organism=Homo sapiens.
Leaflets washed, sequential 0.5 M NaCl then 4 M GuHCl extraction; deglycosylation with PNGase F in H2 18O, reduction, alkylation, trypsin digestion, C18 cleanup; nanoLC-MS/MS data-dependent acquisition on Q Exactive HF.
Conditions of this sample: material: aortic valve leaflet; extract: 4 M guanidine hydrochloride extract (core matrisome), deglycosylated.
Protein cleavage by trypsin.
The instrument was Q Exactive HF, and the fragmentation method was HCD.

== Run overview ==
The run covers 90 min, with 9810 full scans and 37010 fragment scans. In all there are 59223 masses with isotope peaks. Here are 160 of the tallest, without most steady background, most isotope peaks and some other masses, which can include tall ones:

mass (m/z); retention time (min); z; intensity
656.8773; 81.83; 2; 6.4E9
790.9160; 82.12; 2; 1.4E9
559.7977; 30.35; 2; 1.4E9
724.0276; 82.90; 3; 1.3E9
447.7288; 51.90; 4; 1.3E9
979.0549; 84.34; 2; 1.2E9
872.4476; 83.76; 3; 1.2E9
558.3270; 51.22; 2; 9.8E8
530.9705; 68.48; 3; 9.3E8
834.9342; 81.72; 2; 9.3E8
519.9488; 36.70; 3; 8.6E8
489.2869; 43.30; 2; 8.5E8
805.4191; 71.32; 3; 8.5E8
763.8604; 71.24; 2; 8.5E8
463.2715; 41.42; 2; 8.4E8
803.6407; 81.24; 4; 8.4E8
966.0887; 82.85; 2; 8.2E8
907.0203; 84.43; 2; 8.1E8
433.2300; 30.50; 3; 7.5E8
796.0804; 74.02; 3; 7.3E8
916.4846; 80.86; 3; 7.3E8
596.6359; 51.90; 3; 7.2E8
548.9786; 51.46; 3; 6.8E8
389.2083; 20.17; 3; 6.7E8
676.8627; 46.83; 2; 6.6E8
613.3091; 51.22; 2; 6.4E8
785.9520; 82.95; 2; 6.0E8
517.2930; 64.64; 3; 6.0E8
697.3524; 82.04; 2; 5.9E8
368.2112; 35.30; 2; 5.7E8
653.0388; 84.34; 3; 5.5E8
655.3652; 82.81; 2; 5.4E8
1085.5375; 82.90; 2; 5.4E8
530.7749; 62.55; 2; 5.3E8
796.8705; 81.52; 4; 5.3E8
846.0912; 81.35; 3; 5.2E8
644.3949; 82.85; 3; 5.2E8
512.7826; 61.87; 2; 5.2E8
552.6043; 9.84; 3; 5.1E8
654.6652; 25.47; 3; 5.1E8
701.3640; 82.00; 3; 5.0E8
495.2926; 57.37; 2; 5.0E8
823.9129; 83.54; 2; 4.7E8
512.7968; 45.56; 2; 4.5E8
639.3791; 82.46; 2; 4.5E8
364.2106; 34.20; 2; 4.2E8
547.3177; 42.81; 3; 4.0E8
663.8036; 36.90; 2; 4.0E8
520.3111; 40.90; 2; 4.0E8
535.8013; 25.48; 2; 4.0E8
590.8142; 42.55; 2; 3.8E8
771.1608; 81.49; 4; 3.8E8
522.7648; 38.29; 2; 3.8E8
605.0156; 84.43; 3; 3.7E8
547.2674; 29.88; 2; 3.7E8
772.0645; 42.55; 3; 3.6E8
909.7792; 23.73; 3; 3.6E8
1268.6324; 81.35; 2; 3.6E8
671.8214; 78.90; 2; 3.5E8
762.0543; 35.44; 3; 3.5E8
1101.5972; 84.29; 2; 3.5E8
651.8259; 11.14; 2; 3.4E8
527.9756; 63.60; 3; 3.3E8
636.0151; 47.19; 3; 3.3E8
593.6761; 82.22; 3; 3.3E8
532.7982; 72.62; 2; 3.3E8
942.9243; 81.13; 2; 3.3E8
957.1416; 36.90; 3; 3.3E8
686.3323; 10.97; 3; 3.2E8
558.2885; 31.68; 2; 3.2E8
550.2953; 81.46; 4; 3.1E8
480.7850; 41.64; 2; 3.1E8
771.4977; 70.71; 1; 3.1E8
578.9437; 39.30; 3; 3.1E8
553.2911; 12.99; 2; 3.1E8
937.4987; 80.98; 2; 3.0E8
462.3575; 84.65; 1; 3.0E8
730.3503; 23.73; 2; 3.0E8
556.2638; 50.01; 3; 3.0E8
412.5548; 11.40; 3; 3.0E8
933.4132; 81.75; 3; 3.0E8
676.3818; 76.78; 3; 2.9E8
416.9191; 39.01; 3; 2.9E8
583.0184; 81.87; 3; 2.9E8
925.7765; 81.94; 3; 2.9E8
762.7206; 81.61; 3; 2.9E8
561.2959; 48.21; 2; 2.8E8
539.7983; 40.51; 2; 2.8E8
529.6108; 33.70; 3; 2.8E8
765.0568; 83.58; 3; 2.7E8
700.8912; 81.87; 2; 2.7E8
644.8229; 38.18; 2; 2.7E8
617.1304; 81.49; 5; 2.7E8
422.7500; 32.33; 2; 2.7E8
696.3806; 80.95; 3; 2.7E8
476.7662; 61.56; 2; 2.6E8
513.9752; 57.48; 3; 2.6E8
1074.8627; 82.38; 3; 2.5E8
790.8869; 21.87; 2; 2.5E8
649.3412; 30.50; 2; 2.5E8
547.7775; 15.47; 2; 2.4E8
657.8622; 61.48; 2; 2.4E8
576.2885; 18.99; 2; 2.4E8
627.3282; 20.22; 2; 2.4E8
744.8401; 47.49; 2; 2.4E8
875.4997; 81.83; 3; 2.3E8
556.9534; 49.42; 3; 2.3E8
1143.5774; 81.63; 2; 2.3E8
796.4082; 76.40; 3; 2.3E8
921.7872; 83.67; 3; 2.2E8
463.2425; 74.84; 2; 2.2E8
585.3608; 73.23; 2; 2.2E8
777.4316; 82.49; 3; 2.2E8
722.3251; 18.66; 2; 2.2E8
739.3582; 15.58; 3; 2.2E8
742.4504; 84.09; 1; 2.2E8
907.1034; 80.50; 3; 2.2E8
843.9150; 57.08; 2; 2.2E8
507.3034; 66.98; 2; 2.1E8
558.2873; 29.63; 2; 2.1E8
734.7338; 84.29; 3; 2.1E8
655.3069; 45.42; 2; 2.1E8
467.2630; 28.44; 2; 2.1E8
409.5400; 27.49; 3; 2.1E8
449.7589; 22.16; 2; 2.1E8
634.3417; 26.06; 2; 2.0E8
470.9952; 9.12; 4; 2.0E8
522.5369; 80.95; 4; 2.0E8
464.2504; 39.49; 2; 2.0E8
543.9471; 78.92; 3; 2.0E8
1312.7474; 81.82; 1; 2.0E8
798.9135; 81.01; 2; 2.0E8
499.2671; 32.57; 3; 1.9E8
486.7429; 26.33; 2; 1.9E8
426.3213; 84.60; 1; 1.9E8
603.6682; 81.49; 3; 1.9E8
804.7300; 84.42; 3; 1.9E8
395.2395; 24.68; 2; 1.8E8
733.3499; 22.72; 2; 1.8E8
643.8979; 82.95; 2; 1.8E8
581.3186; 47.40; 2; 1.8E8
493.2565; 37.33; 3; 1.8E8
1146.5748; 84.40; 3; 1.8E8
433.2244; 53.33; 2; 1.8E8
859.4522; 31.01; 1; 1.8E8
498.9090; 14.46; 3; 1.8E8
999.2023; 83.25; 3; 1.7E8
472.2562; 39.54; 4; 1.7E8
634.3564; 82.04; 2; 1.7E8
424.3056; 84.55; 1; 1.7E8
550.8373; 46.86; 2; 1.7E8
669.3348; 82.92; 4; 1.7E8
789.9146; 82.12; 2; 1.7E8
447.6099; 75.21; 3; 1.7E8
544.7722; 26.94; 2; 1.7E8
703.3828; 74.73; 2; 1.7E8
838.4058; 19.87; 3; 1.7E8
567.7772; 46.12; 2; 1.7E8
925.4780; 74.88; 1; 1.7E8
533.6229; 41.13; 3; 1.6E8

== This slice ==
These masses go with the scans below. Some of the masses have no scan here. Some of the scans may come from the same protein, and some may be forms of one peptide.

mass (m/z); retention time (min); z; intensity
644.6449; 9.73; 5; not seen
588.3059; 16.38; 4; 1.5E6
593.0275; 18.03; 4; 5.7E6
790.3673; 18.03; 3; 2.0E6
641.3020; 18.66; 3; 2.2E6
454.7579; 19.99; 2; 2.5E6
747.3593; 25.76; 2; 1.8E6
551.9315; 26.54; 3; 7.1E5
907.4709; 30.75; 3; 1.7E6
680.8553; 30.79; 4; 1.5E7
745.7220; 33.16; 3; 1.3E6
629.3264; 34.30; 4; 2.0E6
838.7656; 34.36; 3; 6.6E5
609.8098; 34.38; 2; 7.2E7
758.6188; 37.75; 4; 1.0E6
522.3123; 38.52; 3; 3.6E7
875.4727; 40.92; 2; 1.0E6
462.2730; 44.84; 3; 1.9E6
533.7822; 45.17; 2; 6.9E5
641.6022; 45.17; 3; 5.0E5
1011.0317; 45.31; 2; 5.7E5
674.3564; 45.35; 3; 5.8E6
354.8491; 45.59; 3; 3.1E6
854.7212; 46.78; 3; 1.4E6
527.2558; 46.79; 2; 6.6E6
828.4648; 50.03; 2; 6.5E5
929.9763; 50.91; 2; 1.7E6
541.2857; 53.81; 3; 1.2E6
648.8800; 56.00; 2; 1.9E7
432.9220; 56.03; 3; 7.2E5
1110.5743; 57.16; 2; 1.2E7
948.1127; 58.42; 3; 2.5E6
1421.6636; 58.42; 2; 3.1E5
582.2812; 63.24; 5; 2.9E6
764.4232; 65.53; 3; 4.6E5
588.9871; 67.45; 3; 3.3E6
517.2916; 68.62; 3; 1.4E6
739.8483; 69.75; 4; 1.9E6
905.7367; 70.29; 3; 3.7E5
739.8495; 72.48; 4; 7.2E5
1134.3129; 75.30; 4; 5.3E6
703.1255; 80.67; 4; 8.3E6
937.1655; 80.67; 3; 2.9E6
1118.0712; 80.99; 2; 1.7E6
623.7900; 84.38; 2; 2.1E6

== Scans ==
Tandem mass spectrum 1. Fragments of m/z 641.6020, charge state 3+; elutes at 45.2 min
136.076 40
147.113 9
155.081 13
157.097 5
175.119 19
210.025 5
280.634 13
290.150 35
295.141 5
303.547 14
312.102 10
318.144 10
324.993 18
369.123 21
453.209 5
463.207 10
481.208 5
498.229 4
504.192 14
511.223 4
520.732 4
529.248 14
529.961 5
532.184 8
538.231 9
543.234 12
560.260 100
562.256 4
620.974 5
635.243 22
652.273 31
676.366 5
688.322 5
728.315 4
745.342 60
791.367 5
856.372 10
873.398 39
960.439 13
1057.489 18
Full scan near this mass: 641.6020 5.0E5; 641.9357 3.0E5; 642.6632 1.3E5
Ion assignments: y1+ +R = 175.12, y3+ +C(cam)Q = 463.21, y4+ +P = 560.26, y4++ = 280.63, y5+ +Q = 688.32, y6+ +G = 745.34, y7+ +Q = 873.40, y8+ +S = 960.44, y9+ +P = 1057.49, y9++ = 529.25, b3+ +C(pyrocam)AP = 312.10, b4+ +G = 369.12, b5+ +Y = 532.18, y4-NH3+ = 543.23, y6-NH3+ = 728.32, y7-NH3+ = 856.37, y9-NH3++ = 520.73, a5+ = 504.19, PG internal = 155.08, PGY internal = 318.14, PGYY internal = 481.21, PSQGQ internal = 498.23, PGYYG internal = 538.23, PGYYGN internal = 652.27, imm(Y) = 136.08
Peptide: C(pyrocam)APGYYGNPSQGQPC(cam)QR
Assignment confidence: likely
Other candidates: none in contention
Source protein: Basement membrane-specific heparan sulfate proteoglycan core protein (HSPG2, P98160), if the peptide is right

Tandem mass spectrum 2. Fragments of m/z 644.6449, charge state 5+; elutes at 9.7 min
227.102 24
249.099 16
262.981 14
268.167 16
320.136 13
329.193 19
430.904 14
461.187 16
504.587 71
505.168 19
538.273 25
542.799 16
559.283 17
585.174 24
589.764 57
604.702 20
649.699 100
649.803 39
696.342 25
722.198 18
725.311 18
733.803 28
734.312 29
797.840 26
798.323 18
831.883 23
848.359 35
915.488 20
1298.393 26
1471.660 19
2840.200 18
Ion assignments: y3+ +GPR = 329.19, y5+ +TE = 559.28, y6+ +H = 696.34, y10++ = 589.76, y12++ +C(cam)Q = 733.80, y14++ +GA = 797.84, y15++ +T = 848.36, b9++ = 505.17, b10++ +C(cam) = 585.17, b11+ +E = 1298.39, b11++ = 649.70, EP internal = 227.10
Peptide: C(pyrocam)SC(cam)HGHSEAC(cam)EPETGAC(cam)QGC(cam)QHHTEGPR
Assignment confidence: long shot
Other candidates: none in contention
Source protein: Basement membrane-specific heparan sulfate proteoglycan core protein (HSPG2, P98160), if the peptide is right

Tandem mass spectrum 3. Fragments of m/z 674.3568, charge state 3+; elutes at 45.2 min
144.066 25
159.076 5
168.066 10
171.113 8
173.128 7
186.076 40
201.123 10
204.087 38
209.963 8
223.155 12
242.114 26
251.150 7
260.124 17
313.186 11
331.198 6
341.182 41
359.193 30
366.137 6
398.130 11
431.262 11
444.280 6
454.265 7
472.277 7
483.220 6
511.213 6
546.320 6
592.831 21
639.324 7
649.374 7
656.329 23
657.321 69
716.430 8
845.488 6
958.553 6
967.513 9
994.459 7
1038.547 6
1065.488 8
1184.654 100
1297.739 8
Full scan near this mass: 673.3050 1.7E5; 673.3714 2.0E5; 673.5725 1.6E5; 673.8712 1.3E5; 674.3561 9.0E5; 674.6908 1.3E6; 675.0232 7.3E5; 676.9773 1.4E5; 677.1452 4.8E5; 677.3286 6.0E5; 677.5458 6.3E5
Ion assignments: no assignments
Peptide: no confident match

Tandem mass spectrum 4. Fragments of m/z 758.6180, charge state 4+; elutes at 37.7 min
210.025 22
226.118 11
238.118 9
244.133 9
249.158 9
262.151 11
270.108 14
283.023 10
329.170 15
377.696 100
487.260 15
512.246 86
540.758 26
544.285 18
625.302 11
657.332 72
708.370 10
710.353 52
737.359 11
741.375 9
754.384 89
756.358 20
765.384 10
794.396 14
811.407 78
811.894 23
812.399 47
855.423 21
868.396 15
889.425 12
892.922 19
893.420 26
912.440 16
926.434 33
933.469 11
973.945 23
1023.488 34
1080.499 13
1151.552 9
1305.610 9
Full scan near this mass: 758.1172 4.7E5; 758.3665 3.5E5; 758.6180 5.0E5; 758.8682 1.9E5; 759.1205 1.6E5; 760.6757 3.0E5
Ion assignments: no assignments
Peptide: unknown

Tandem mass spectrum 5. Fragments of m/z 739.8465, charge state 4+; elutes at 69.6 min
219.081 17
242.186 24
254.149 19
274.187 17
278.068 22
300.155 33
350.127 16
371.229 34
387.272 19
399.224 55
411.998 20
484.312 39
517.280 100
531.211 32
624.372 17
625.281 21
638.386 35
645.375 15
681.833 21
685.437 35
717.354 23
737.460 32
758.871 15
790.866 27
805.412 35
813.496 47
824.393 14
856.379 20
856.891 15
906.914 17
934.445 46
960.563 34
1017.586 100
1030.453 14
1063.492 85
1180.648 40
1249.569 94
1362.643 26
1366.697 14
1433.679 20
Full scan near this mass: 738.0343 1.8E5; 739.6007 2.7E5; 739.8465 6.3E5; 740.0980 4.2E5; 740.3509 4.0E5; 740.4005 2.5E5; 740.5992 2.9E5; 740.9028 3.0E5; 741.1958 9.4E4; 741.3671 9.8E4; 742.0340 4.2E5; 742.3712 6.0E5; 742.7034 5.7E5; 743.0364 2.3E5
Ion assignments: no assignments
Peptide: none found

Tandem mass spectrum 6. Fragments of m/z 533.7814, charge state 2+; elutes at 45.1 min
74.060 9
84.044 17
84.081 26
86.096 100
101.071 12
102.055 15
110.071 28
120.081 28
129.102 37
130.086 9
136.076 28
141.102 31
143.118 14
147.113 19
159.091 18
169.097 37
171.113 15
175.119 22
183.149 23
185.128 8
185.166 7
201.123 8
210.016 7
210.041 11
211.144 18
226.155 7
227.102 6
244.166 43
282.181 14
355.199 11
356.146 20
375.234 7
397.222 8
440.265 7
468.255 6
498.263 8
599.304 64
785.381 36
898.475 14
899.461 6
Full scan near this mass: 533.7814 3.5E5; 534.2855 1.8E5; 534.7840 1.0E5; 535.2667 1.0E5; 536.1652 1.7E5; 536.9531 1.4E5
Ion assignments: y1+ +K = 147.11, y2+ +P = 244.17, y5+ +PEE = 599.30, y6+ +W = 785.38, y7+ +L = 898.48, y8++ +P = 498.26, b2+ +AP = 169.10, b3+ +L = 282.18, y1-H2O+ = 129.10, y1-NH3+ = 130.09, y2-H2O+ = 226.16, y3-H2O+ = 355.20, a2+ = 141.10, PL-CO internal = 183.15, PL internal = 211.14, PE internal = 227.10, PEE internal = 356.15, PLW internal = 397.22, imm(E-H2O) = 84.04, imm(K-NH3) = 84.08, imm(L/I) = 86.10, imm(E) = 102.06, imm(W) = 159.09
Peptide: APLWPEEPK
Assignment confidence: near certain
Other candidates: none in contention
Source protein: Isoform 3 of Target of Nesh-SH3 (ABI3BP, Q7Z7G0-3)

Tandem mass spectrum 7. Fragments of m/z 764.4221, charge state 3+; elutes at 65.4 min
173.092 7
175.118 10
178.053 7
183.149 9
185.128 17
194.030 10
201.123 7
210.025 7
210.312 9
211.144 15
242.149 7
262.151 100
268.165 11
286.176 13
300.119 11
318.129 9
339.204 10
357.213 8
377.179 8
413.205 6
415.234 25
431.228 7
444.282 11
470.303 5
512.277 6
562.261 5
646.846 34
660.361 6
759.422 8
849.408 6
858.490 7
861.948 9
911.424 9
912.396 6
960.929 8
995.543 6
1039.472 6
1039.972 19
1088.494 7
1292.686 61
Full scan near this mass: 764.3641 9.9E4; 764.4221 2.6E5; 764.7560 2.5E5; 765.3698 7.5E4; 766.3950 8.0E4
Ion assignments: y4+ = 444.28, y6+ +TD = 660.36, y7+ +V = 759.42, y8+ +V = 858.49, y9+ +H = 995.54, y12+ +PAE = 1292.69, y12++ = 646.85, y16++ = 861.95, b2+ +LA = 185.13, b3+ +T = 286.18, b4+ +A = 357.21, b5+ +L = 470.30, b3-H2O+ = 268.17, b4-H2O+ = 339.20, DSP internal = 300.12, TES internal = 318.13, DSPI internal = 413.21
Peptide: LATALVTESIPAEHVVTDSPIK
Assignment confidence: near certain
Other candidates: none in contention
Source protein: Versican core protein (VCAN, P13611)

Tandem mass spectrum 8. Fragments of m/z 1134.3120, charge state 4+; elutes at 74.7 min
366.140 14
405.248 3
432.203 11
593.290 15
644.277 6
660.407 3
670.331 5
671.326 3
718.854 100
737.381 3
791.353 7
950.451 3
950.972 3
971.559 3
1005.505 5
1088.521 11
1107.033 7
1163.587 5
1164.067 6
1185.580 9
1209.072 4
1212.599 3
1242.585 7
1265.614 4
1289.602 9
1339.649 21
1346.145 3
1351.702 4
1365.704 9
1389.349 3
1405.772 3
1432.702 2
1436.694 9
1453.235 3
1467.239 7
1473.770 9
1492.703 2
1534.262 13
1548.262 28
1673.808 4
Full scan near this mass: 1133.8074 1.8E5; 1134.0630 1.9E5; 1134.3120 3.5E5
Ion assignments: no assignments
Peptide: not identified

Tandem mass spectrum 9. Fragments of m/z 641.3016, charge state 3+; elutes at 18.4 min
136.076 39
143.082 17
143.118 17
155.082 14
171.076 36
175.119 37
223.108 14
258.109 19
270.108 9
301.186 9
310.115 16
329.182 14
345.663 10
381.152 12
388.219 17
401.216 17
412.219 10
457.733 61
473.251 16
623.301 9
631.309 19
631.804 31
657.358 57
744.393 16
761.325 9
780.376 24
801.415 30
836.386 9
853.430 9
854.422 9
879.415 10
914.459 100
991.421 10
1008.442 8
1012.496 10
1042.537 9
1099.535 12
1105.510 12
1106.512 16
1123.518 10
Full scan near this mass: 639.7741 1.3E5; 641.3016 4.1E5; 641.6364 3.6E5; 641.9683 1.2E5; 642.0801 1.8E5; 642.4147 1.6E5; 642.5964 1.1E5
Ion assignments: y3+ +GPK = 301.19, y4+ +S = 388.22, y7+ +P(ox)GV = 657.36, y7++ = 329.18, y8+ +S = 744.39, y9+ +G = 801.42, y9++ = 401.22, y10+ +P(ox) = 914.46, y10++ = 457.73, b3+ +DGP = 270.11, b12+ = 1008.44, b9-H2O+ = 761.33, b12-NH3+ = 991.42, P(ox)G-CO internal = 143.08, GP internal = 155.08, P(ox)G internal = 171.08, P(ox)GS internal = 258.11
Peptide: DGPP(ox)GPAGNTGAP(ox)GSP(ox)GVSGPK
Assignment confidence: long shot
Other candidates: none in contention
Source protein: Collagen alpha-1(III) chain (COL3A1, P02461), if the peptide is right

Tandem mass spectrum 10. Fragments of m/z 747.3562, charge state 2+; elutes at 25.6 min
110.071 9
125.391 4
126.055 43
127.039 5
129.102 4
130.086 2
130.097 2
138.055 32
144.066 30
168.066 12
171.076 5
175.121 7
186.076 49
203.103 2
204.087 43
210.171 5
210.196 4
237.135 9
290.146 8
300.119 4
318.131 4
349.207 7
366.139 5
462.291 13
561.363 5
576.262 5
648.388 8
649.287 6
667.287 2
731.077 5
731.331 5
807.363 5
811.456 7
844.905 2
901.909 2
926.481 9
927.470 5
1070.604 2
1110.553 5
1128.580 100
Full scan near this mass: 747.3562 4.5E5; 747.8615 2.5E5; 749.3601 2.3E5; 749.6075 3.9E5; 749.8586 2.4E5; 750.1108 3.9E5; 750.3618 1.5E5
Ion assignments: y3+ +TTK = 349.21, y4+ +L = 462.29, y5+ +V = 561.36, y6+ +S = 648.39, y7+ +Y = 811.46, y8+ +D = 926.48, b2+ +TT = 203.10, b3+ +D = 318.13, b6+ +YSV = 667.29, y1-H2O+ = 129.10, y1-NH3+ = 130.09, b3-H2O+ = 300.12, b6-H2O+ = 649.29, HexNAc fragment oxonium = 138.06, HexNAc fragment oxonium = 144.07, HexNAc-2H2O oxonium = 168.07, HexNAc-H2O oxonium = 186.08, HexNAc oxonium = 204.09, HexHexNAc oxonium = 366.14, Y0+ = 1128.58
Peptide: TTDYSVLTTK with O-linked sugar of composition HexNAc1Hex1 (+365.132 Da) (unlocalised)
Assignment confidence: very likely
Other candidates: none in contention
Source protein: Versican core protein (VCAN, P13611)

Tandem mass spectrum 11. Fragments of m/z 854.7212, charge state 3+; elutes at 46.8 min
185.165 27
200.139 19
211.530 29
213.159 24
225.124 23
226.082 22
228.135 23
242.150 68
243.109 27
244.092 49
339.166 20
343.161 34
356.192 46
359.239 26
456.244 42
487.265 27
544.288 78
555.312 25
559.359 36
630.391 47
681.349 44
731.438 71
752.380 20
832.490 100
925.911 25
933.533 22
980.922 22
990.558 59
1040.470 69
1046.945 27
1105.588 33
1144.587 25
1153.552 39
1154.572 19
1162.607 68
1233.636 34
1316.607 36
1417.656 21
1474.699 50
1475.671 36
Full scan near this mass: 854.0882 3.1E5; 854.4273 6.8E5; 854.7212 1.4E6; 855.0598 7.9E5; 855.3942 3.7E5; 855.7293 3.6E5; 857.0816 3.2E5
Ion assignments: y4+ = 487.27, y5+ +G = 544.29, y6+ +H = 681.35, y7+ +A = 752.38, y9+ +C(cam)Q = 1040.47, y10+ +I = 1153.55, y11+ +Y = 1316.61, y12+ +T = 1417.66, y13+ +G = 1474.70, y16++ +SC(cam)Q(deam) = 925.91, b2+ +IQ = 242.15, b3+ +N = 356.19, y17-H2O++ = 980.92, b2-NH3+ = 225.12, b3-NH3+ = 339.17, NLD internal = 343.16
Peptide: IQNLDQSC(cam)Q(deam)GTYIC(cam)QAHGPWGK
Assignment confidence: toss-up
Other candidates: IQNLDQSC(cam)QGTYIC(cam)QAHGPWGK isolated at M+1 (long shot); IQNLDQ(deam)SC(cam)QGTYIC(cam)QAHGPWGK (long shot); IQN(deam)LDQSC(cam)QGTYIC(cam)QAHGPWGK (long shot)
Source protein: Basement membrane-specific heparan sulfate proteoglycan core protein (HSPG2, P98160)

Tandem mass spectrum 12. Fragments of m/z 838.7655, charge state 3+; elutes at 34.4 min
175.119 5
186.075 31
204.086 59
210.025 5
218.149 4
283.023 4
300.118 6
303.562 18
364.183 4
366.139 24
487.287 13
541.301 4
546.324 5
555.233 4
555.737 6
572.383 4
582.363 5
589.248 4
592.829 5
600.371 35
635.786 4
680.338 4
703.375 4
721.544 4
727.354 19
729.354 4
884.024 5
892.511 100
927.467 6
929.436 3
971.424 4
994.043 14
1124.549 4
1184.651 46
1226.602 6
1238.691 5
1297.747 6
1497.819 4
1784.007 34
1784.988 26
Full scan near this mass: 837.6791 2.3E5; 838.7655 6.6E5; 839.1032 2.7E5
Ion assignments: no assignments
Peptide: no confident match

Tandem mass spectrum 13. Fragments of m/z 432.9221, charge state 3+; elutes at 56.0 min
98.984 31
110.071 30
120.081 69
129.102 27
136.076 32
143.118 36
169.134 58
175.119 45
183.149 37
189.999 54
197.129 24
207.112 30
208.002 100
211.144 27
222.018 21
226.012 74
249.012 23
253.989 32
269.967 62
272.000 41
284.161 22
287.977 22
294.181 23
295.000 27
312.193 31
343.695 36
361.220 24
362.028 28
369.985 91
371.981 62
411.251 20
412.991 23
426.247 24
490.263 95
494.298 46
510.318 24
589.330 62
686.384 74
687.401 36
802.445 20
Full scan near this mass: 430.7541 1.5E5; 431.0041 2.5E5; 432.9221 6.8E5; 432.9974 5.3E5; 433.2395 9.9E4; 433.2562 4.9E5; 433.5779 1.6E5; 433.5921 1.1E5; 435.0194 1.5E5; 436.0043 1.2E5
Ion assignments: y1+ +R = 175.12, y3+ +VS = 361.22, y4+ +E = 490.26, y5+ +V = 589.33, y6+ +P = 686.38, y6++ = 343.70, b2+ +PI = 211.14, b3+ +T = 312.19, b3-H2O+ = 294.18, b5-H2O+ = 494.30, a2+ = 183.15
Peptide: PITVTVPVEVSR
Assignment confidence: near certain
Other candidates: none in contention
Source protein: Clusterin (CLU, P10909)

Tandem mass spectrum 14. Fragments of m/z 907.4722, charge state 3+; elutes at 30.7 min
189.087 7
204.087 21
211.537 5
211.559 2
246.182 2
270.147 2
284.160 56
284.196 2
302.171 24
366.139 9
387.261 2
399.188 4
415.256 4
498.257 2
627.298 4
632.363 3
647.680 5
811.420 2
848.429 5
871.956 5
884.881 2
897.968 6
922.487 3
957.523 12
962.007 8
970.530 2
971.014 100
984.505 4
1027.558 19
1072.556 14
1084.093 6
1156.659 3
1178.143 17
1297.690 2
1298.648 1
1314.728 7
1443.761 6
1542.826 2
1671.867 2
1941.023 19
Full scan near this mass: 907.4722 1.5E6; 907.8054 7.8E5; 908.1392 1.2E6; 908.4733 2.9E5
Ion assignments: y2+ +VK = 246.18, y5+ +KEE = 632.36, y8+ +PVE = 957.52, y10+ +KA = 1156.66, y12+ +GT = 1314.73, y13+ +E = 1443.76, y14+ +V = 1542.83, y15+ +E = 1671.87, y16++ +A = 871.96, y17++ +T = 922.49, y18+ +P = 1941.02, y18++ = 971.01, y19++ +L = 1027.56, y20++ +I = 1084.09, b2+ +ST = 189.09, b3+ +I = 302.17, b4+ +L = 415.26, y12-NH3+ = 1297.69, y18-H2O++ = 962.01, b3-H2O+ = 284.16, a4+ = 387.26, HexNAc oxonium = 204.09, HexHexNAc oxonium = 366.14, Y0++ = 1178.14, PTA internal = 270.15, PTAE internal = 399.19, PTAEV internal = 498.26, PTAEVE internal = 627.30
Peptide: STILPTAEVEGTKAPVEKEEVK with O-linked sugar of composition HexNAc1Hex1 (+365.132 Da) (unlocalised)
Assignment confidence: very likely
Other candidates: none in contention
Source protein: Versican core protein (VCAN, P13611)

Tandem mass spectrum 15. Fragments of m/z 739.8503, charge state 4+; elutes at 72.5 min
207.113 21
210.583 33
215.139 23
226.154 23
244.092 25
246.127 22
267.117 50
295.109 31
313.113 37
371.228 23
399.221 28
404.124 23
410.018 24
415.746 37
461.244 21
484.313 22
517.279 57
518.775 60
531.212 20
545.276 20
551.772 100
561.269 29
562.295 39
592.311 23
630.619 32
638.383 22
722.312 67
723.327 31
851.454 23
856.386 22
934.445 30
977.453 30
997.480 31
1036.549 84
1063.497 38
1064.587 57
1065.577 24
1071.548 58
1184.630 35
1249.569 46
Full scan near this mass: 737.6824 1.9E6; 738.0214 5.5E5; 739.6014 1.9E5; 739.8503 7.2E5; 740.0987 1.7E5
Ion assignments: no assignments
Peptide: not identified

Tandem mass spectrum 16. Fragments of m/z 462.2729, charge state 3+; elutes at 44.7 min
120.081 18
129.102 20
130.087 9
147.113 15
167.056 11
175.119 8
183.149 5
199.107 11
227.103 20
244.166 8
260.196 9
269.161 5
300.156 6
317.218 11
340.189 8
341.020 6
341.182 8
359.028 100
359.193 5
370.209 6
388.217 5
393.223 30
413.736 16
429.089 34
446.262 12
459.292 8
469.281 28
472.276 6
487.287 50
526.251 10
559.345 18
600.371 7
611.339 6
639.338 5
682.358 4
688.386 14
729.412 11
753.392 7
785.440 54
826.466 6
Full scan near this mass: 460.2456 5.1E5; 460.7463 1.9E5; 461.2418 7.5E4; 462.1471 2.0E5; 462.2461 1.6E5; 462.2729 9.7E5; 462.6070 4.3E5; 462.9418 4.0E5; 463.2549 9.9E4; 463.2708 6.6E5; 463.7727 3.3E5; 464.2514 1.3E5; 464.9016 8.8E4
Ion assignments: y1+ +K = 147.11, y2+ +I = 260.20, y3+ +G = 317.22, y4+ +E = 446.26, y5+ +I = 559.35, y6+ +E = 688.39, y7+ +P = 785.44, y7++ = 393.22, b4+ = 388.22, b5+ +V = 487.29, b6+ +I = 600.37, b8+ +PE = 826.47, b8++ = 413.74, y1-H2O+ = 129.10, y1-NH3+ = 130.09, b2-NH3+ = 199.11, b3-H2O+ = 269.16, b4-H2O+ = 370.21, b5-H2O+ = 469.28, b12-NH3++ = 611.34, a5+ = 459.29, PE internal = 227.10, IEG internal = 300.16, IPE internal = 340.19, SATV internal = 359.19, PEIEG internal = 526.25, PEIEGI internal = 639.34
Peptide: KSATVIPEIEGIK
Assignment confidence: near certain
Other candidates: none in contention
Source protein: Versican core protein (VCAN, P13611)

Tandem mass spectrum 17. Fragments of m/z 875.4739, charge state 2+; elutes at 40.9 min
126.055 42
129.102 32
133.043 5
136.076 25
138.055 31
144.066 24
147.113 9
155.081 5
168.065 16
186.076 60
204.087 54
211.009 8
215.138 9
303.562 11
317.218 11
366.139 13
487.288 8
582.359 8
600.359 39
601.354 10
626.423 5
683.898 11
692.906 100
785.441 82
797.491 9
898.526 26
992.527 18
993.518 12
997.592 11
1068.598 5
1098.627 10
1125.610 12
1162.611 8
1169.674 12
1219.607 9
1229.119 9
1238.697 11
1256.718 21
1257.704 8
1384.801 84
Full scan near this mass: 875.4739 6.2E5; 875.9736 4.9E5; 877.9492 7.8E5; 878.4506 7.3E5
Ion assignments: y1+ +K = 147.11, y3+ +GI = 317.22, y7+ = 785.44, y8+ +I = 898.53, y9+ +V = 997.59, y10+ +T = 1098.63, y11+ +A = 1169.67, y12+ +S = 1256.72, b5+ = 487.29, b10+ = 1068.60, b11+ +G = 1125.61, b12+ +I = 1238.70, y1-H2O+ = 129.10, b6-H2O+ = 582.36, HexNAc fragment oxonium = 138.06, HexNAc fragment oxonium = 144.07, HexNAc-2H2O oxonium = 168.07, HexNAc-H2O oxonium = 186.08, HexNAc oxonium = 204.09, HexHexNAc oxonium = 366.14, Y0++ = 692.91, Y0+ = 1384.80
Peptide: KSATVIPEIEGIK, carrying O-linked sugar of composition HexNAc1Hex1 (+365.132 Da) at an undetermined site
Assignment confidence: very likely
Other candidates: none in contention
Source protein: Versican core protein (VCAN, P13611)

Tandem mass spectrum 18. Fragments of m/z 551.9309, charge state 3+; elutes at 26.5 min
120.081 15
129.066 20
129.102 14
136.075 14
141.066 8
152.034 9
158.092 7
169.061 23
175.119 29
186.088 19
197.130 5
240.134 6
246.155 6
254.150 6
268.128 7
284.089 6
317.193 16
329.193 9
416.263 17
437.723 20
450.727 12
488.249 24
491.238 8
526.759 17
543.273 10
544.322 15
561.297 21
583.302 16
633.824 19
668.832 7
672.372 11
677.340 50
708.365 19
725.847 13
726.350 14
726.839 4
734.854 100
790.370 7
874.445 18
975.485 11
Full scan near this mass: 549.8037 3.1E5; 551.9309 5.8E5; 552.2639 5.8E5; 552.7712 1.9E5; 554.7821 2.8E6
Ion assignments: y1+ +R = 175.12, y2+ +A = 246.16, y3+ +A = 317.19, y4+ +V = 416.26, y5+ +Q = 544.32, y6+ +Q = 672.37, y9++ +ASE(na) = 491.24, y10++ +A = 526.76, y11++ +I = 583.30, y12++ +T = 633.82, y13++ +S = 677.34, y14++ +D = 734.85, b2+ +GQ = 186.09, y13-NH3++ = 668.83, y14-H2O++ = 725.85, y15-NH3++ = 790.37, b2-NH3+ = 169.06, b3-NH3+ = 284.09, b8-H2O+ = 726.35, a2+ = 158.09
Peptide: GQDSTIAASEQQVAAR, carrying a sodium ion in place of a proton (+21.982 Da) at an undetermined site
Assignment confidence: very likely
Other candidates: none in contention
Source protein: Versican core protein (VCAN, P13611)

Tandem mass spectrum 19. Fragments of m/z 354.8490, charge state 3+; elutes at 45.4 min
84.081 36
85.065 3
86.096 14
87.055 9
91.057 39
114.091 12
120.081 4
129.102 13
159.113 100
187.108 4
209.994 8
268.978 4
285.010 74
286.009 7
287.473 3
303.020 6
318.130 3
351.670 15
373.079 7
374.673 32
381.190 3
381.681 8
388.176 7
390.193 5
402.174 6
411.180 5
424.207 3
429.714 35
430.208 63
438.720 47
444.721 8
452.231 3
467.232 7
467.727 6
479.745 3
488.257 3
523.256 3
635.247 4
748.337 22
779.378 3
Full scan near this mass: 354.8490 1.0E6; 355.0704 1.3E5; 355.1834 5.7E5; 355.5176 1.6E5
Ion assignments: y6+ = 748.34, y6++ = 374.67, y7++ +K = 438.72, y8++ +V = 488.26, b2+ +SV = 187.11, b8++ = 444.72, y7-H2O++ = 429.71, y7-NH3++ = 430.21, y8-NH3++ = 479.75, a2+ = 159.11, imm(K-NH3) = 84.08, imm(L/I) = 86.10, imm(N) = 87.06
Peptide: SVKAC(cam)IDNR
Assignment confidence: toss-up
Other candidates: none in contention
Source protein: 1,25-dihydroxyvitamin D(3) 24-hydroxylase, mitochondrial (CYP24A1, Q07973), if the peptide is right

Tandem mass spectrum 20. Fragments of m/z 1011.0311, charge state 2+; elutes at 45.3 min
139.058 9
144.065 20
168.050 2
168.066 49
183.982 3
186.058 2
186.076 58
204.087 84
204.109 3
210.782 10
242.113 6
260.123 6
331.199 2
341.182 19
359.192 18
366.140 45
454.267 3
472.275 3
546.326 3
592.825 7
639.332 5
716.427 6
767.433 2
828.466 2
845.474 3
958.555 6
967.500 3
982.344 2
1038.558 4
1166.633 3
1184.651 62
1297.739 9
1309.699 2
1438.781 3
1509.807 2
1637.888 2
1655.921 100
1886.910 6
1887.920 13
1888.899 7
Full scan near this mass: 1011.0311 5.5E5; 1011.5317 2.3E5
Ion assignments: y5+ = 546.33, y7+ +GI = 716.43, y8+ +E = 845.47, y9+ +I = 958.56, y11+ +PE = 1184.65, y11++ = 592.83, y12+ +I = 1297.74, b3+ +SAT = 260.12, b4+ +V = 359.19, b5+ +I = 472.28, b14+ = 1438.78, b15+ +A = 1509.81, y11-H2O+ = 1166.63, b3-H2O+ = 242.11, b4-H2O+ = 341.18, b5-H2O+ = 454.27, a4+ = 331.20, HexNAc fragment oxonium = 144.07, HexNAc-2H2O oxonium = 168.07, HexNAc-H2O oxonium = 186.08, HexNAc oxonium = 204.09, HexHexNAc oxonium = 366.14, Y0++ = 828.47, Y0+ = 1655.92, PEIEGI internal = 639.33
Peptide: SATVIPEIEGIKAEAK with O-linked sugar of composition HexNAc1Hex1 (+365.132 Da) (unlocalised)
Assignment confidence: very likely
Other candidates: none in contention
Source protein: Versican core protein (VCAN, P13611)

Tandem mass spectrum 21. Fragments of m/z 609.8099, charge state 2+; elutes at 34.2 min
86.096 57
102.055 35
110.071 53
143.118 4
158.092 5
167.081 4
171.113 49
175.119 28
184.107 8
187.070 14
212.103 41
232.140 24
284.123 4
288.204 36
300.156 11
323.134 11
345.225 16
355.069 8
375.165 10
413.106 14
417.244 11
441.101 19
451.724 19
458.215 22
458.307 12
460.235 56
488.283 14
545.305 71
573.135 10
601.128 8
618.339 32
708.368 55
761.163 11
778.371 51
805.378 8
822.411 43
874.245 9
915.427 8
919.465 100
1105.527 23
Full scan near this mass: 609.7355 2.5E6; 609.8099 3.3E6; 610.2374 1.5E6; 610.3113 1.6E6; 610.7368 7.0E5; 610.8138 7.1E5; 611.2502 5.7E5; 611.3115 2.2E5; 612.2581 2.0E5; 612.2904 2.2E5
Ion assignments: y1+ +R = 175.12, y2+ +I = 288.20, y3+ +E = 417.24, y4+ +A = 488.28, y5+ +G = 545.31, y6+ +Y = 708.37, y7+ +N = 822.41, y8+ +P = 919.47, y8++ = 460.24, y10+ +GE = 1105.53, b2+ +LG = 171.11, b3+ +E = 300.16, y1-NH3+ = 158.09, y7-NH3+ = 805.38, y8-NH3++ = 451.72, a2+ = 143.12, PN-CO internal = 184.11, GE internal = 187.07, PN internal = 212.10, GEP internal = 284.12, PNY internal = 375.17, imm(L/I) = 86.10, imm(E) = 102.06
Peptide: LGEPNYGAEIR
Assignment confidence: near certain
Other candidates: none in contention
Source protein: Versican core protein (VCAN, P13611)

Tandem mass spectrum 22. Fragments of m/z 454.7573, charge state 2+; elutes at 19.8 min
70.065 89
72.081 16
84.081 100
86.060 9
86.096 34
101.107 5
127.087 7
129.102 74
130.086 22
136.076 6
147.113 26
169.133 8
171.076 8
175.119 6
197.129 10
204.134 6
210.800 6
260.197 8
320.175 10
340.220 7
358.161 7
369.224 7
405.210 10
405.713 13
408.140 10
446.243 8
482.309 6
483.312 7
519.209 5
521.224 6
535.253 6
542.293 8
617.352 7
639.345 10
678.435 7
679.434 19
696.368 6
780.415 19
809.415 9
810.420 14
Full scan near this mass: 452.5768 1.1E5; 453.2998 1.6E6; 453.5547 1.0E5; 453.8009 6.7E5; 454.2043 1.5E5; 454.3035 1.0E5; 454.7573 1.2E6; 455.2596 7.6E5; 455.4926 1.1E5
Ion assignments: y1+ +K = 147.11, y2+ +L = 260.20, y5+ +N(deam)EL = 617.35, y6+ +Y = 780.42, y1-H2O+ = 129.10, y1-NH3+ = 130.09, b4-NH3+ = 519.21, a1+ = 101.11, precursor-NH3++ = 446.24, N(deam)EL internal = 358.16, YN(deam)E internal = 408.14, YN(deam)EL internal = 521.22, imm(K-NH3) = 84.08, imm(L/I) = 86.10, imm(Y) = 136.08
Peptide: KYN(deam)ELLK
Assignment confidence: very likely
Other candidates: none in contention
Source protein: Clusterin (CLU, P10909)

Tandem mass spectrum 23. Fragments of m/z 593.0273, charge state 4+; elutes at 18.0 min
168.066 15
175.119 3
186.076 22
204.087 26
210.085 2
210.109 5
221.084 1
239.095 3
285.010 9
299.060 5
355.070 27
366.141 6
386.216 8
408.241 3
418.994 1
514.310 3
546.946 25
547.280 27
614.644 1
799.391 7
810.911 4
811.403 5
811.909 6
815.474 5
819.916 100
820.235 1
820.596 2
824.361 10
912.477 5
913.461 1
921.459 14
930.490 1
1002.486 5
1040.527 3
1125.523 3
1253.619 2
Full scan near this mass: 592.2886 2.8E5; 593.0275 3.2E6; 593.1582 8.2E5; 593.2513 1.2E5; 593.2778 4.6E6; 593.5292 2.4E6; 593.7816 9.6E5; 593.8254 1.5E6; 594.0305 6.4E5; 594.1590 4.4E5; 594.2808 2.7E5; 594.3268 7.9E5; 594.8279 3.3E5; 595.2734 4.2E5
Ion assignments: y1+ +R = 175.12, y3+ +PN = 386.22, y4+ +K = 514.31, y7+ +STL = 815.47, y7++ = 408.24, b6+ = 824.36, b9+ +STL = 1125.52, b10+ +K = 1253.62, HexNAc-2H2O oxonium = 168.07, HexNAc-H2O oxonium = 186.08, HexNAc oxonium = 204.09, HexHexNAc oxonium = 366.14, Y0+++ = 546.95, Y1+++ = 614.64, Y0++ = 819.92, Y1++ = 921.46, Y0+++ iso1 = 547.28
Peptide: FREFEDSTLKPNR and O-linked sugar of composition HexNAc2Hex2 (+730.264 Da), position not fixed by the fragments
Assignment confidence: very likely
Other candidates: none in contention
Source protein: Versican core protein (VCAN, P13611)

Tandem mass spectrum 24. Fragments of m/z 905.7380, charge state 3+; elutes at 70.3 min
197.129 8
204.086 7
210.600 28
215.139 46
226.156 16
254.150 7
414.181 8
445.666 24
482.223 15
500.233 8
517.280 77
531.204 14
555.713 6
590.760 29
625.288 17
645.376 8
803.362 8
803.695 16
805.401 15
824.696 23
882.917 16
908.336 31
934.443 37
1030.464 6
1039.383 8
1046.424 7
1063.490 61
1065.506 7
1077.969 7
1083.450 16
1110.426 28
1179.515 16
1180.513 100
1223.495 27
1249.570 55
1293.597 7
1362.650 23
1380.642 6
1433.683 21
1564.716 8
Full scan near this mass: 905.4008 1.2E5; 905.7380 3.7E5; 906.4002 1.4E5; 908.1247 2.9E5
Ion assignments: no assignments
Peptide: not identified

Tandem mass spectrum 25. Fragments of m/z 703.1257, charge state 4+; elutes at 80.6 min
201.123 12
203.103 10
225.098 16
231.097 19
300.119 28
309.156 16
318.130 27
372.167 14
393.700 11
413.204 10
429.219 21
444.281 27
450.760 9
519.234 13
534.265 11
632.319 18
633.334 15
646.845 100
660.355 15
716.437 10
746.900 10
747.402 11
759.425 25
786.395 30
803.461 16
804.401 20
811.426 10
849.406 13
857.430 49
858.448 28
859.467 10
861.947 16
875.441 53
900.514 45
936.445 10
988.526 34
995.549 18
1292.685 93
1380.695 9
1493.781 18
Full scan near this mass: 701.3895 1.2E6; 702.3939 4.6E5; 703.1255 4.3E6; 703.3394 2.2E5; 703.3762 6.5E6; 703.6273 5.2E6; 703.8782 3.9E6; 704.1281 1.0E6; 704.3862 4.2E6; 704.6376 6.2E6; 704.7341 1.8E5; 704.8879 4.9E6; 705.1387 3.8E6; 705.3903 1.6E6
Relative to scan 7, this peptide measures about 518.23 Da heavier. The peaks in common include scan 7's y4+, y6+, y7+, y9+, y12+, y12++ and y16++. Moved by the same mass: scan 7's b3+ to 804.40 (b7+ here), b4+ to 875.44 (b8+ here), b5+ to 988.53 (b9+ here).
Ion assignments: y4+ = 444.28, y6+ +TD = 660.36, y7+ +V = 759.43, y9+ +HV = 995.55, y12+ +PAE = 1292.69, y12++ = 646.85, y14++ +SI = 746.90, y15++ +E = 811.43, y16++ +T = 861.95, b2+ +SH = 225.10, b3+ +F = 372.17, b4+ +F = 519.23, b5+ +L = 632.32, b7+ +AT = 804.40, b8+ +A = 875.44, b9+ +L = 988.53, b7-H2O+ = 786.40, b7-H2O++ = 393.70, b8-H2O+ = 857.43, b8-H2O++ = 429.22, VT internal = 201.12, TE-CO internal = 203.10, TE internal = 231.10, DSP internal = 300.12, TES internal = 318.13, DSPI internal = 413.20, PAEHV internal = 534.27, PAEHVV internal = 633.33, y14++ iso1 = 747.40
Peptide: SHFFLATALVTESIPAEHVVTDSPIK
Assignment confidence: near certain
Other candidates: none in contention
Source protein: Versican core protein (VCAN, P13611)

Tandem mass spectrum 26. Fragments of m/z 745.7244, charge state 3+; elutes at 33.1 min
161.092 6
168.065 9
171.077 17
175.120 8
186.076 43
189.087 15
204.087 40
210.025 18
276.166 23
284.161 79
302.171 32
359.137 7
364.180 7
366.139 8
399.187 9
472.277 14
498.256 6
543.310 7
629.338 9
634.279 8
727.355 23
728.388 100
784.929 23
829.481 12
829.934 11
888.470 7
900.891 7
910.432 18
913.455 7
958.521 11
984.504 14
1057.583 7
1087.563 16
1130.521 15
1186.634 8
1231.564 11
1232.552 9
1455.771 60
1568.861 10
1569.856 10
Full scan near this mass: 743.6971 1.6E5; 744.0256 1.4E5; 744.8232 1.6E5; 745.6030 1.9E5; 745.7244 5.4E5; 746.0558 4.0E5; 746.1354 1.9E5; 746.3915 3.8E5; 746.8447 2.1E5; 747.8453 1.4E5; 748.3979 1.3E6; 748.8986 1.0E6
Ion assignments: no assignments
Peptide: none found

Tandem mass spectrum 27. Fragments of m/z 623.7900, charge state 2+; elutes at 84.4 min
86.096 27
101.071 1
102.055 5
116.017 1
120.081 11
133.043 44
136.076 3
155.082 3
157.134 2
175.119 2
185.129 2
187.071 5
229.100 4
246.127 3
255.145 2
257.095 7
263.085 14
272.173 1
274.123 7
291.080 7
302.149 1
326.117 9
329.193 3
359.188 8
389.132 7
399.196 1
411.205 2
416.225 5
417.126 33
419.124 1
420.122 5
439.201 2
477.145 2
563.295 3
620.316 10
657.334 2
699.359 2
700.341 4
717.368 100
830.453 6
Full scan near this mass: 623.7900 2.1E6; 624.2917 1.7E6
Ion assignments: y1+ +R = 175.12, y2+ +P = 272.17, y3+ +G = 329.19, y4+ +S = 416.23, y5+ +F = 563.30, y6+ +G = 620.32, y7+ +P = 717.37, y7++ = 359.19, y8+ +L = 830.45, b2+ +C(pyrocam)L = 257.10, b3+ +C(cam) = 417.13, y2-NH3+ = 255.15, y4-NH3+ = 399.20, y6-NH3++ = 302.15, y7-H2O+ = 699.36, y7-NH3+ = 700.34, a1+ = 116.02, a2+ = 229.10, a3+ = 389.13, PG internal = 155.08, LC(cam)-CO internal = 246.13, LC(cam) internal = 274.12, imm(L/I) = 86.10, imm(F) = 120.08, imm(C(cam)) = 133.04
Peptide: C(pyrocam)LC(cam)LPGFSGPR
Assignment confidence: likely
Other candidates: none in contention
Source protein: Basement membrane-specific heparan sulfate proteoglycan core protein (HSPG2, P98160), if the peptide is right

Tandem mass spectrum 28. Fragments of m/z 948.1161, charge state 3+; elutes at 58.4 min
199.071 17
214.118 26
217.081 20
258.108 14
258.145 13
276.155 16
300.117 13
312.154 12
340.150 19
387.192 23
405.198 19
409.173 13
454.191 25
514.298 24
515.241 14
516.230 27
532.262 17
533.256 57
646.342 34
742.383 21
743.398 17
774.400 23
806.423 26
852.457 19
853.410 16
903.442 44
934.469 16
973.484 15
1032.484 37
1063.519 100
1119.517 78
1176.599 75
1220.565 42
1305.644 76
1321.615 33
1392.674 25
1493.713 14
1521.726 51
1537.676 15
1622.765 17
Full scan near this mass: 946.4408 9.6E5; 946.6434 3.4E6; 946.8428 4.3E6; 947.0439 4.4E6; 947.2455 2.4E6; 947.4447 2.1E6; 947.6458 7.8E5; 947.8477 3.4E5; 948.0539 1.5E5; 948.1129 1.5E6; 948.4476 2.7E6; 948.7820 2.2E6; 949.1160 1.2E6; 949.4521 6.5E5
Ion assignments: y2+ +EK = 276.16, y3+ +E = 405.20, y4+ +Q = 533.26, y5+ +I = 646.34, y6+ +Q = 774.40, y7+ +E = 903.44, y8+ +E = 1032.48, y9+ +S = 1119.52, y10+ +T = 1220.57, y11+ +T = 1321.62, y13+ +SE = 1537.68, b3+ +(pyro)-QEV = 340.15, b4+ +N = 454.19, b7+ +PVR = 806.42, b8+ +Q = 934.47, b9+ +E = 1063.52, b9++ = 532.26, b10+ +I = 1176.60, b11+ +E = 1305.64, b12+ +S = 1392.67, b13+ +E = 1521.73, b14+ +T = 1622.77, y2-H2O+ = 258.15, y4-H2O+ = 515.24, y4-NH3+ = 516.23, b15-H2O++ = 853.41, a3+ = 312.15, ES-H2O internal = 199.07, VN internal = 214.12, ES internal = 217.08, QE internal = 258.11
Peptide: (pyro)-QEVNPVRQEIESETTSEEQIQEEK
Assignment confidence: near certain
Other candidates: none in contention
Source protein: Versican core protein (VCAN, P13611)

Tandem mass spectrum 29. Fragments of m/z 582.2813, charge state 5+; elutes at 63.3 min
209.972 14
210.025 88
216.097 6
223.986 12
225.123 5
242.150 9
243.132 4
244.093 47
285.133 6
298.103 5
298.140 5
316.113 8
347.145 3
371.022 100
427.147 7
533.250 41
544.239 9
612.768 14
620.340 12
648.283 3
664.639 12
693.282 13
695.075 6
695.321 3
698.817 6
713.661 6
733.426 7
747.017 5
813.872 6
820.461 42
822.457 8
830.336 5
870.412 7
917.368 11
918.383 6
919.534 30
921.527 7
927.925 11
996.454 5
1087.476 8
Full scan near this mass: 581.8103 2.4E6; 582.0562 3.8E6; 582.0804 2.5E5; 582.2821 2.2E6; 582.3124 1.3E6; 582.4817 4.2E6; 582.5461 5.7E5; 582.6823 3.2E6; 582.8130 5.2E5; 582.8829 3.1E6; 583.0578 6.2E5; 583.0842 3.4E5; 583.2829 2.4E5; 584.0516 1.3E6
Ion assignments: y4+ = 533.25, y5+ +C(cam) = 693.28, y5++ = 347.15, y6+ +H = 830.34, y7+ +S = 917.37, y9+ +GI = 1087.48, y9++ = 544.24, y10++ +H = 612.77, y11++ +A = 648.28, y12++ +T = 698.82, b2+ +IQ = 242.15, b2-NH3+ = 225.12, GEE-H2O internal = 298.10, GEE internal = 316.11
Peptide: IQGEEIVFHDLN(deam)LTAHGISHC(cam)PTC(cam)R isolated at M+2
Assignment confidence: likely
Other candidates: IQ(deam)GEEIVFHDLNLTAHGISHC(cam)PTC(cam)R isolated at M+2 (long shot)
Source protein: Basement membrane-specific heparan sulfate proteoglycan core protein (HSPG2, P98160)

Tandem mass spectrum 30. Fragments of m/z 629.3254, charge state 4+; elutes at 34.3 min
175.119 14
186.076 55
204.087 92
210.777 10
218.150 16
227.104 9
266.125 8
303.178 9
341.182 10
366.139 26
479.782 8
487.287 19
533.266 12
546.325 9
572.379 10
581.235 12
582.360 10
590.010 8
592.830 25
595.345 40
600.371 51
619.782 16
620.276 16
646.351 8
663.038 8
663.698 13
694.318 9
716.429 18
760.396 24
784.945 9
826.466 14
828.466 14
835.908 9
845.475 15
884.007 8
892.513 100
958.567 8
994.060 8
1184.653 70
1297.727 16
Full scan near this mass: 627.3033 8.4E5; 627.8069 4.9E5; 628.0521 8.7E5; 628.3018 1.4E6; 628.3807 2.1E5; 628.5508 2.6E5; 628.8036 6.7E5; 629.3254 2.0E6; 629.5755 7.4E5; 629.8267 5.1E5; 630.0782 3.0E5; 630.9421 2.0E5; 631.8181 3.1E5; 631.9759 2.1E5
Ion assignments: y2+ +AK = 218.15, y5+ +KAE = 546.33, y7+ +GI = 716.43, y8+ +E = 845.48, y9++ +I = 479.78, y11+ +PE = 1184.65, y11++ = 592.83, y12+ +I = 1297.73, y15++ +ATV = 784.95, y16++ +S = 828.47, b5+ = 487.29, b6+ +I = 600.37, b8+ +PE = 826.47, b6-H2O+ = 582.36, a6+ = 572.38, HexNAc-H2O oxonium = 186.08, HexNAc oxonium = 204.09, HexHexNAc oxonium = 366.14, Y0+++ = 595.35, Y1+++ = 663.04, Y0++ = 892.51, Y1++ = 994.06, PE internal = 227.10
Peptide: KSATVIPEIEGIKAEAK + O-linked sugar of composition HexNAc2Hex2 (+730.264 Da) (site open)
Assignment confidence: very likely
Other candidates: none in contention
Source protein: Versican core protein (VCAN, P13611)

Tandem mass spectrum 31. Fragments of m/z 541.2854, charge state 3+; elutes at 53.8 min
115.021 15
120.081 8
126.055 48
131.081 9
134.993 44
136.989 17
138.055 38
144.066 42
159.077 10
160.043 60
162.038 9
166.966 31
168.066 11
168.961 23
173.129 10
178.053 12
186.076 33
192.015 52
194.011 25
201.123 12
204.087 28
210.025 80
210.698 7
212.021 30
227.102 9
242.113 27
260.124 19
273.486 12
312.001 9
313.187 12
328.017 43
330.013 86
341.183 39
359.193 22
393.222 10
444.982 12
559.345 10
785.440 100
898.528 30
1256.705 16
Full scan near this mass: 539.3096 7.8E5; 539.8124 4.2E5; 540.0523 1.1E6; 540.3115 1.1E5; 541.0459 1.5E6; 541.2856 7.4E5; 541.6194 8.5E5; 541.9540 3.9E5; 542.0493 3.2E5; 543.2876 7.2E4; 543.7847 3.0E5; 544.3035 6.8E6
Ion assignments: y5+ = 559.35, y7+ +PE = 785.44, y7++ = 393.22, y8+ +I = 898.53, b2+ +SA = 159.08, b3+ +T = 260.12, b4+ +V = 359.19, b3-H2O+ = 242.11, b4-H2O+ = 341.18, a2+ = 131.08, HexNAc fragment oxonium = 138.06, HexNAc fragment oxonium = 144.07, HexNAc-2H2O oxonium = 168.07, HexNAc-H2O oxonium = 186.08, HexNAc oxonium = 204.09, Y0+ = 1256.71, TV-CO internal = 173.13, TV internal = 201.12, PE internal = 227.10
Peptide: SATVIPEIEGIK with O-linked sugar of composition HexNAc1Hex1 (+365.132 Da) (unlocalised)
Assignment confidence: very likely
Other candidates: none in contention
Source protein: Versican core protein (VCAN, P13611)

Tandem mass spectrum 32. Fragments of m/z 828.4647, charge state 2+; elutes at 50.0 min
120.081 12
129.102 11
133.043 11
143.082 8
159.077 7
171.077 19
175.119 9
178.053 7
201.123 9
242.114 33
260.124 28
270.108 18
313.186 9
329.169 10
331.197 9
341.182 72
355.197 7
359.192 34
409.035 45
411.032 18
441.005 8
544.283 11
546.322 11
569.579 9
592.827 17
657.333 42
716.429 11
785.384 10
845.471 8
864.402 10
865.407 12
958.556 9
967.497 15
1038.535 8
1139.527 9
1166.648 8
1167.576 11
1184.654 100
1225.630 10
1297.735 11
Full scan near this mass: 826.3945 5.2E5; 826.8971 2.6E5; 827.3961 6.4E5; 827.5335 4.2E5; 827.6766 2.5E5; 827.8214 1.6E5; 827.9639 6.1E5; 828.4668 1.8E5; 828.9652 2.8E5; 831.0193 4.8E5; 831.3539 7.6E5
Ion assignments: y5+ = 546.32, y7+ +GI = 716.43, y8+ +E = 845.47, y9+ +I = 958.56, y11+ +PE = 1184.65, y11++ = 592.83, y12+ +I = 1297.74, b2+ +SA = 159.08, b3+ +T = 260.12, b4+ +V = 359.19, y1-H2O+ = 129.10, y2-NH3+ = 201.12, y11-H2O+ = 1166.65, b3-H2O+ = 242.11, b4-H2O+ = 341.18, a4+ = 331.20
Peptide: SATVIPEIEGIKAEAK
Assignment confidence: near certain
Other candidates: none in contention
Source protein: Versican core protein (VCAN, P13611)

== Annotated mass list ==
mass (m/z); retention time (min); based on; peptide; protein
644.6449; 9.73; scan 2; C(pyrocam)SC(cam)HGHSEAC(cam)EPETGAC(cam)QGC(cam)QHHTEGPR (only a guess); HSPG2, if the peptide is right
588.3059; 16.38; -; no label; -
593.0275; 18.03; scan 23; FREFEDSTLKPNR plus O-linked sugar of composition HexNAc2Hex2 (+730.264 Da), site not determined; VCAN
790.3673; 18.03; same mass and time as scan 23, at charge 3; FREFEDSTLKPNR + O-linked sugar of composition HexNAc2Hex2 (+730.264 Da) (site open); VCAN
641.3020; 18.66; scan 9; DGPP(ox)GPAGNTGAP(ox)GSP(ox)GVSGPK (only a guess); COL3A1, if the peptide is right
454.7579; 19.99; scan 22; KYN(deam)ELLK; CLU
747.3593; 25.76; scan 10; TTDYSVLTTK, carrying O-linked sugar of composition HexNAc1Hex1 (+365.132 Da) at an undetermined site; VCAN
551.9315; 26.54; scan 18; GQDSTIAASEQQVAAR and a sodium ion in place of a proton (+21.982 Da), position not fixed by the fragments; VCAN
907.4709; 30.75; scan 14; STILPTAEVEGTKAPVEKEEVK plus O-linked sugar of composition HexNAc1Hex1 (+365.132 Da), site not determined; VCAN
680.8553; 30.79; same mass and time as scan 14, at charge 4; STILPTAEVEGTKAPVEKEEVK, carrying O-linked sugar of composition HexNAc1Hex1 (+365.132 Da) at an undetermined site; VCAN
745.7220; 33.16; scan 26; no label; -
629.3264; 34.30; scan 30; KSATVIPEIEGIKAEAK with O-linked sugar of composition HexNAc2Hex2 (+730.264 Da) (unlocalised); VCAN
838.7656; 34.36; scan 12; no label; -
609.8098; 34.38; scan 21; LGEPNYGAEIR; VCAN
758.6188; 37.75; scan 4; no label; -
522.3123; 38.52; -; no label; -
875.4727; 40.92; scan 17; KSATVIPEIEGIK and O-linked sugar of composition HexNAc1Hex1 (+365.132 Da), position not fixed by the fragments; VCAN
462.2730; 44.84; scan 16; KSATVIPEIEGIK; VCAN
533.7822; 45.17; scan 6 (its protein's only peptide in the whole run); APLWPEEPK; ABI3BP (rests on one peptide)
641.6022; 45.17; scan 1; C(pyrocam)APGYYGNPSQGQPC(cam)QR (uncertain); HSPG2, if the peptide is right
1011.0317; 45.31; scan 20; SATVIPEIEGIKAEAK + O-linked sugar of composition HexNAc1Hex1 (+365.132 Da) (site open); VCAN
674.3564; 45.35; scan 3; no label; -
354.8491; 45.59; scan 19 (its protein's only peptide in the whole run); SVKAC(cam)IDNR (uncertain); CYP24A1, if the peptide is right (rests on one peptide)
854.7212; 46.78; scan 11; IQNLDQSC(cam)Q(deam)GTYIC(cam)QAHGPWGK (modification uncertain); HSPG2
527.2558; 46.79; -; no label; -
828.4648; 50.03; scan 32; SATVIPEIEGIKAEAK; VCAN
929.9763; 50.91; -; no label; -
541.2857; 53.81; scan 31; SATVIPEIEGIK and O-linked sugar of composition HexNAc1Hex1 (+365.132 Da), position not fixed by the fragments; VCAN
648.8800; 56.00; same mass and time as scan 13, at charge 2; PITVTVPVEVSR; CLU
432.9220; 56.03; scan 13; PITVTVPVEVSR; CLU
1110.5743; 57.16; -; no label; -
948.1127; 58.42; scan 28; (pyro)-QEVNPVRQEIESETTSEEQIQEEK; VCAN
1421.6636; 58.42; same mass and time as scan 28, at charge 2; (pyro)-QEVNPVRQEIESETTSEEQIQEEK; VCAN
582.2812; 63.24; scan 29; IQGEEIVFHDLN(deam)LTAHGISHC(cam)PTC(cam)R isolated at M+2 (uncertain); HSPG2
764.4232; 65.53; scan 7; LATALVTESIPAEHVVTDSPIK; VCAN
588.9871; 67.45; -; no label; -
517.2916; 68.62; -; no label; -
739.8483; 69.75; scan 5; no label; -
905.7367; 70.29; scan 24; no label; -
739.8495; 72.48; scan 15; no label; -
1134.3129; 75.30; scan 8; no label; -
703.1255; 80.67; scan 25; SHFFLATALVTESIPAEHVVTDSPIK; VCAN
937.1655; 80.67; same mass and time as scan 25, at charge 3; SHFFLATALVTESIPAEHVVTDSPIK; VCAN
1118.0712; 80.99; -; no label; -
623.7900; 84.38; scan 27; C(pyrocam)LC(cam)LPGFSGPR (uncertain); HSPG2, if the peptide is right

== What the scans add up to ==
- Scans 7, 10, 14, 16, 17, 18, 20, 21, 23, 25, 28, 30, 31 and 32: 12 peptides of Versican core protein (VCAN, P13611). These scans cover residues 1912-1922, 2058-2079, 2101-2124, 2152-2161, 2203-2228, 2524-2536, 2698-2714 and 3021-3036 of its 3396 residues.
- Scans 11 and 29: 2 peptides of Basement membrane-specific heparan sulfate proteoglycan core protein (HSPG2, P98160). These scans cover residues 3453-3474 and 3825-3849 of its 4391 residues. Scans 1, 2 and 27 may belong here too.
- Scans 13 and 22: 2 peptides of Clusterin (CLU, P10909). These scans cover residues 340-346 and 414-425 of its 449 residues.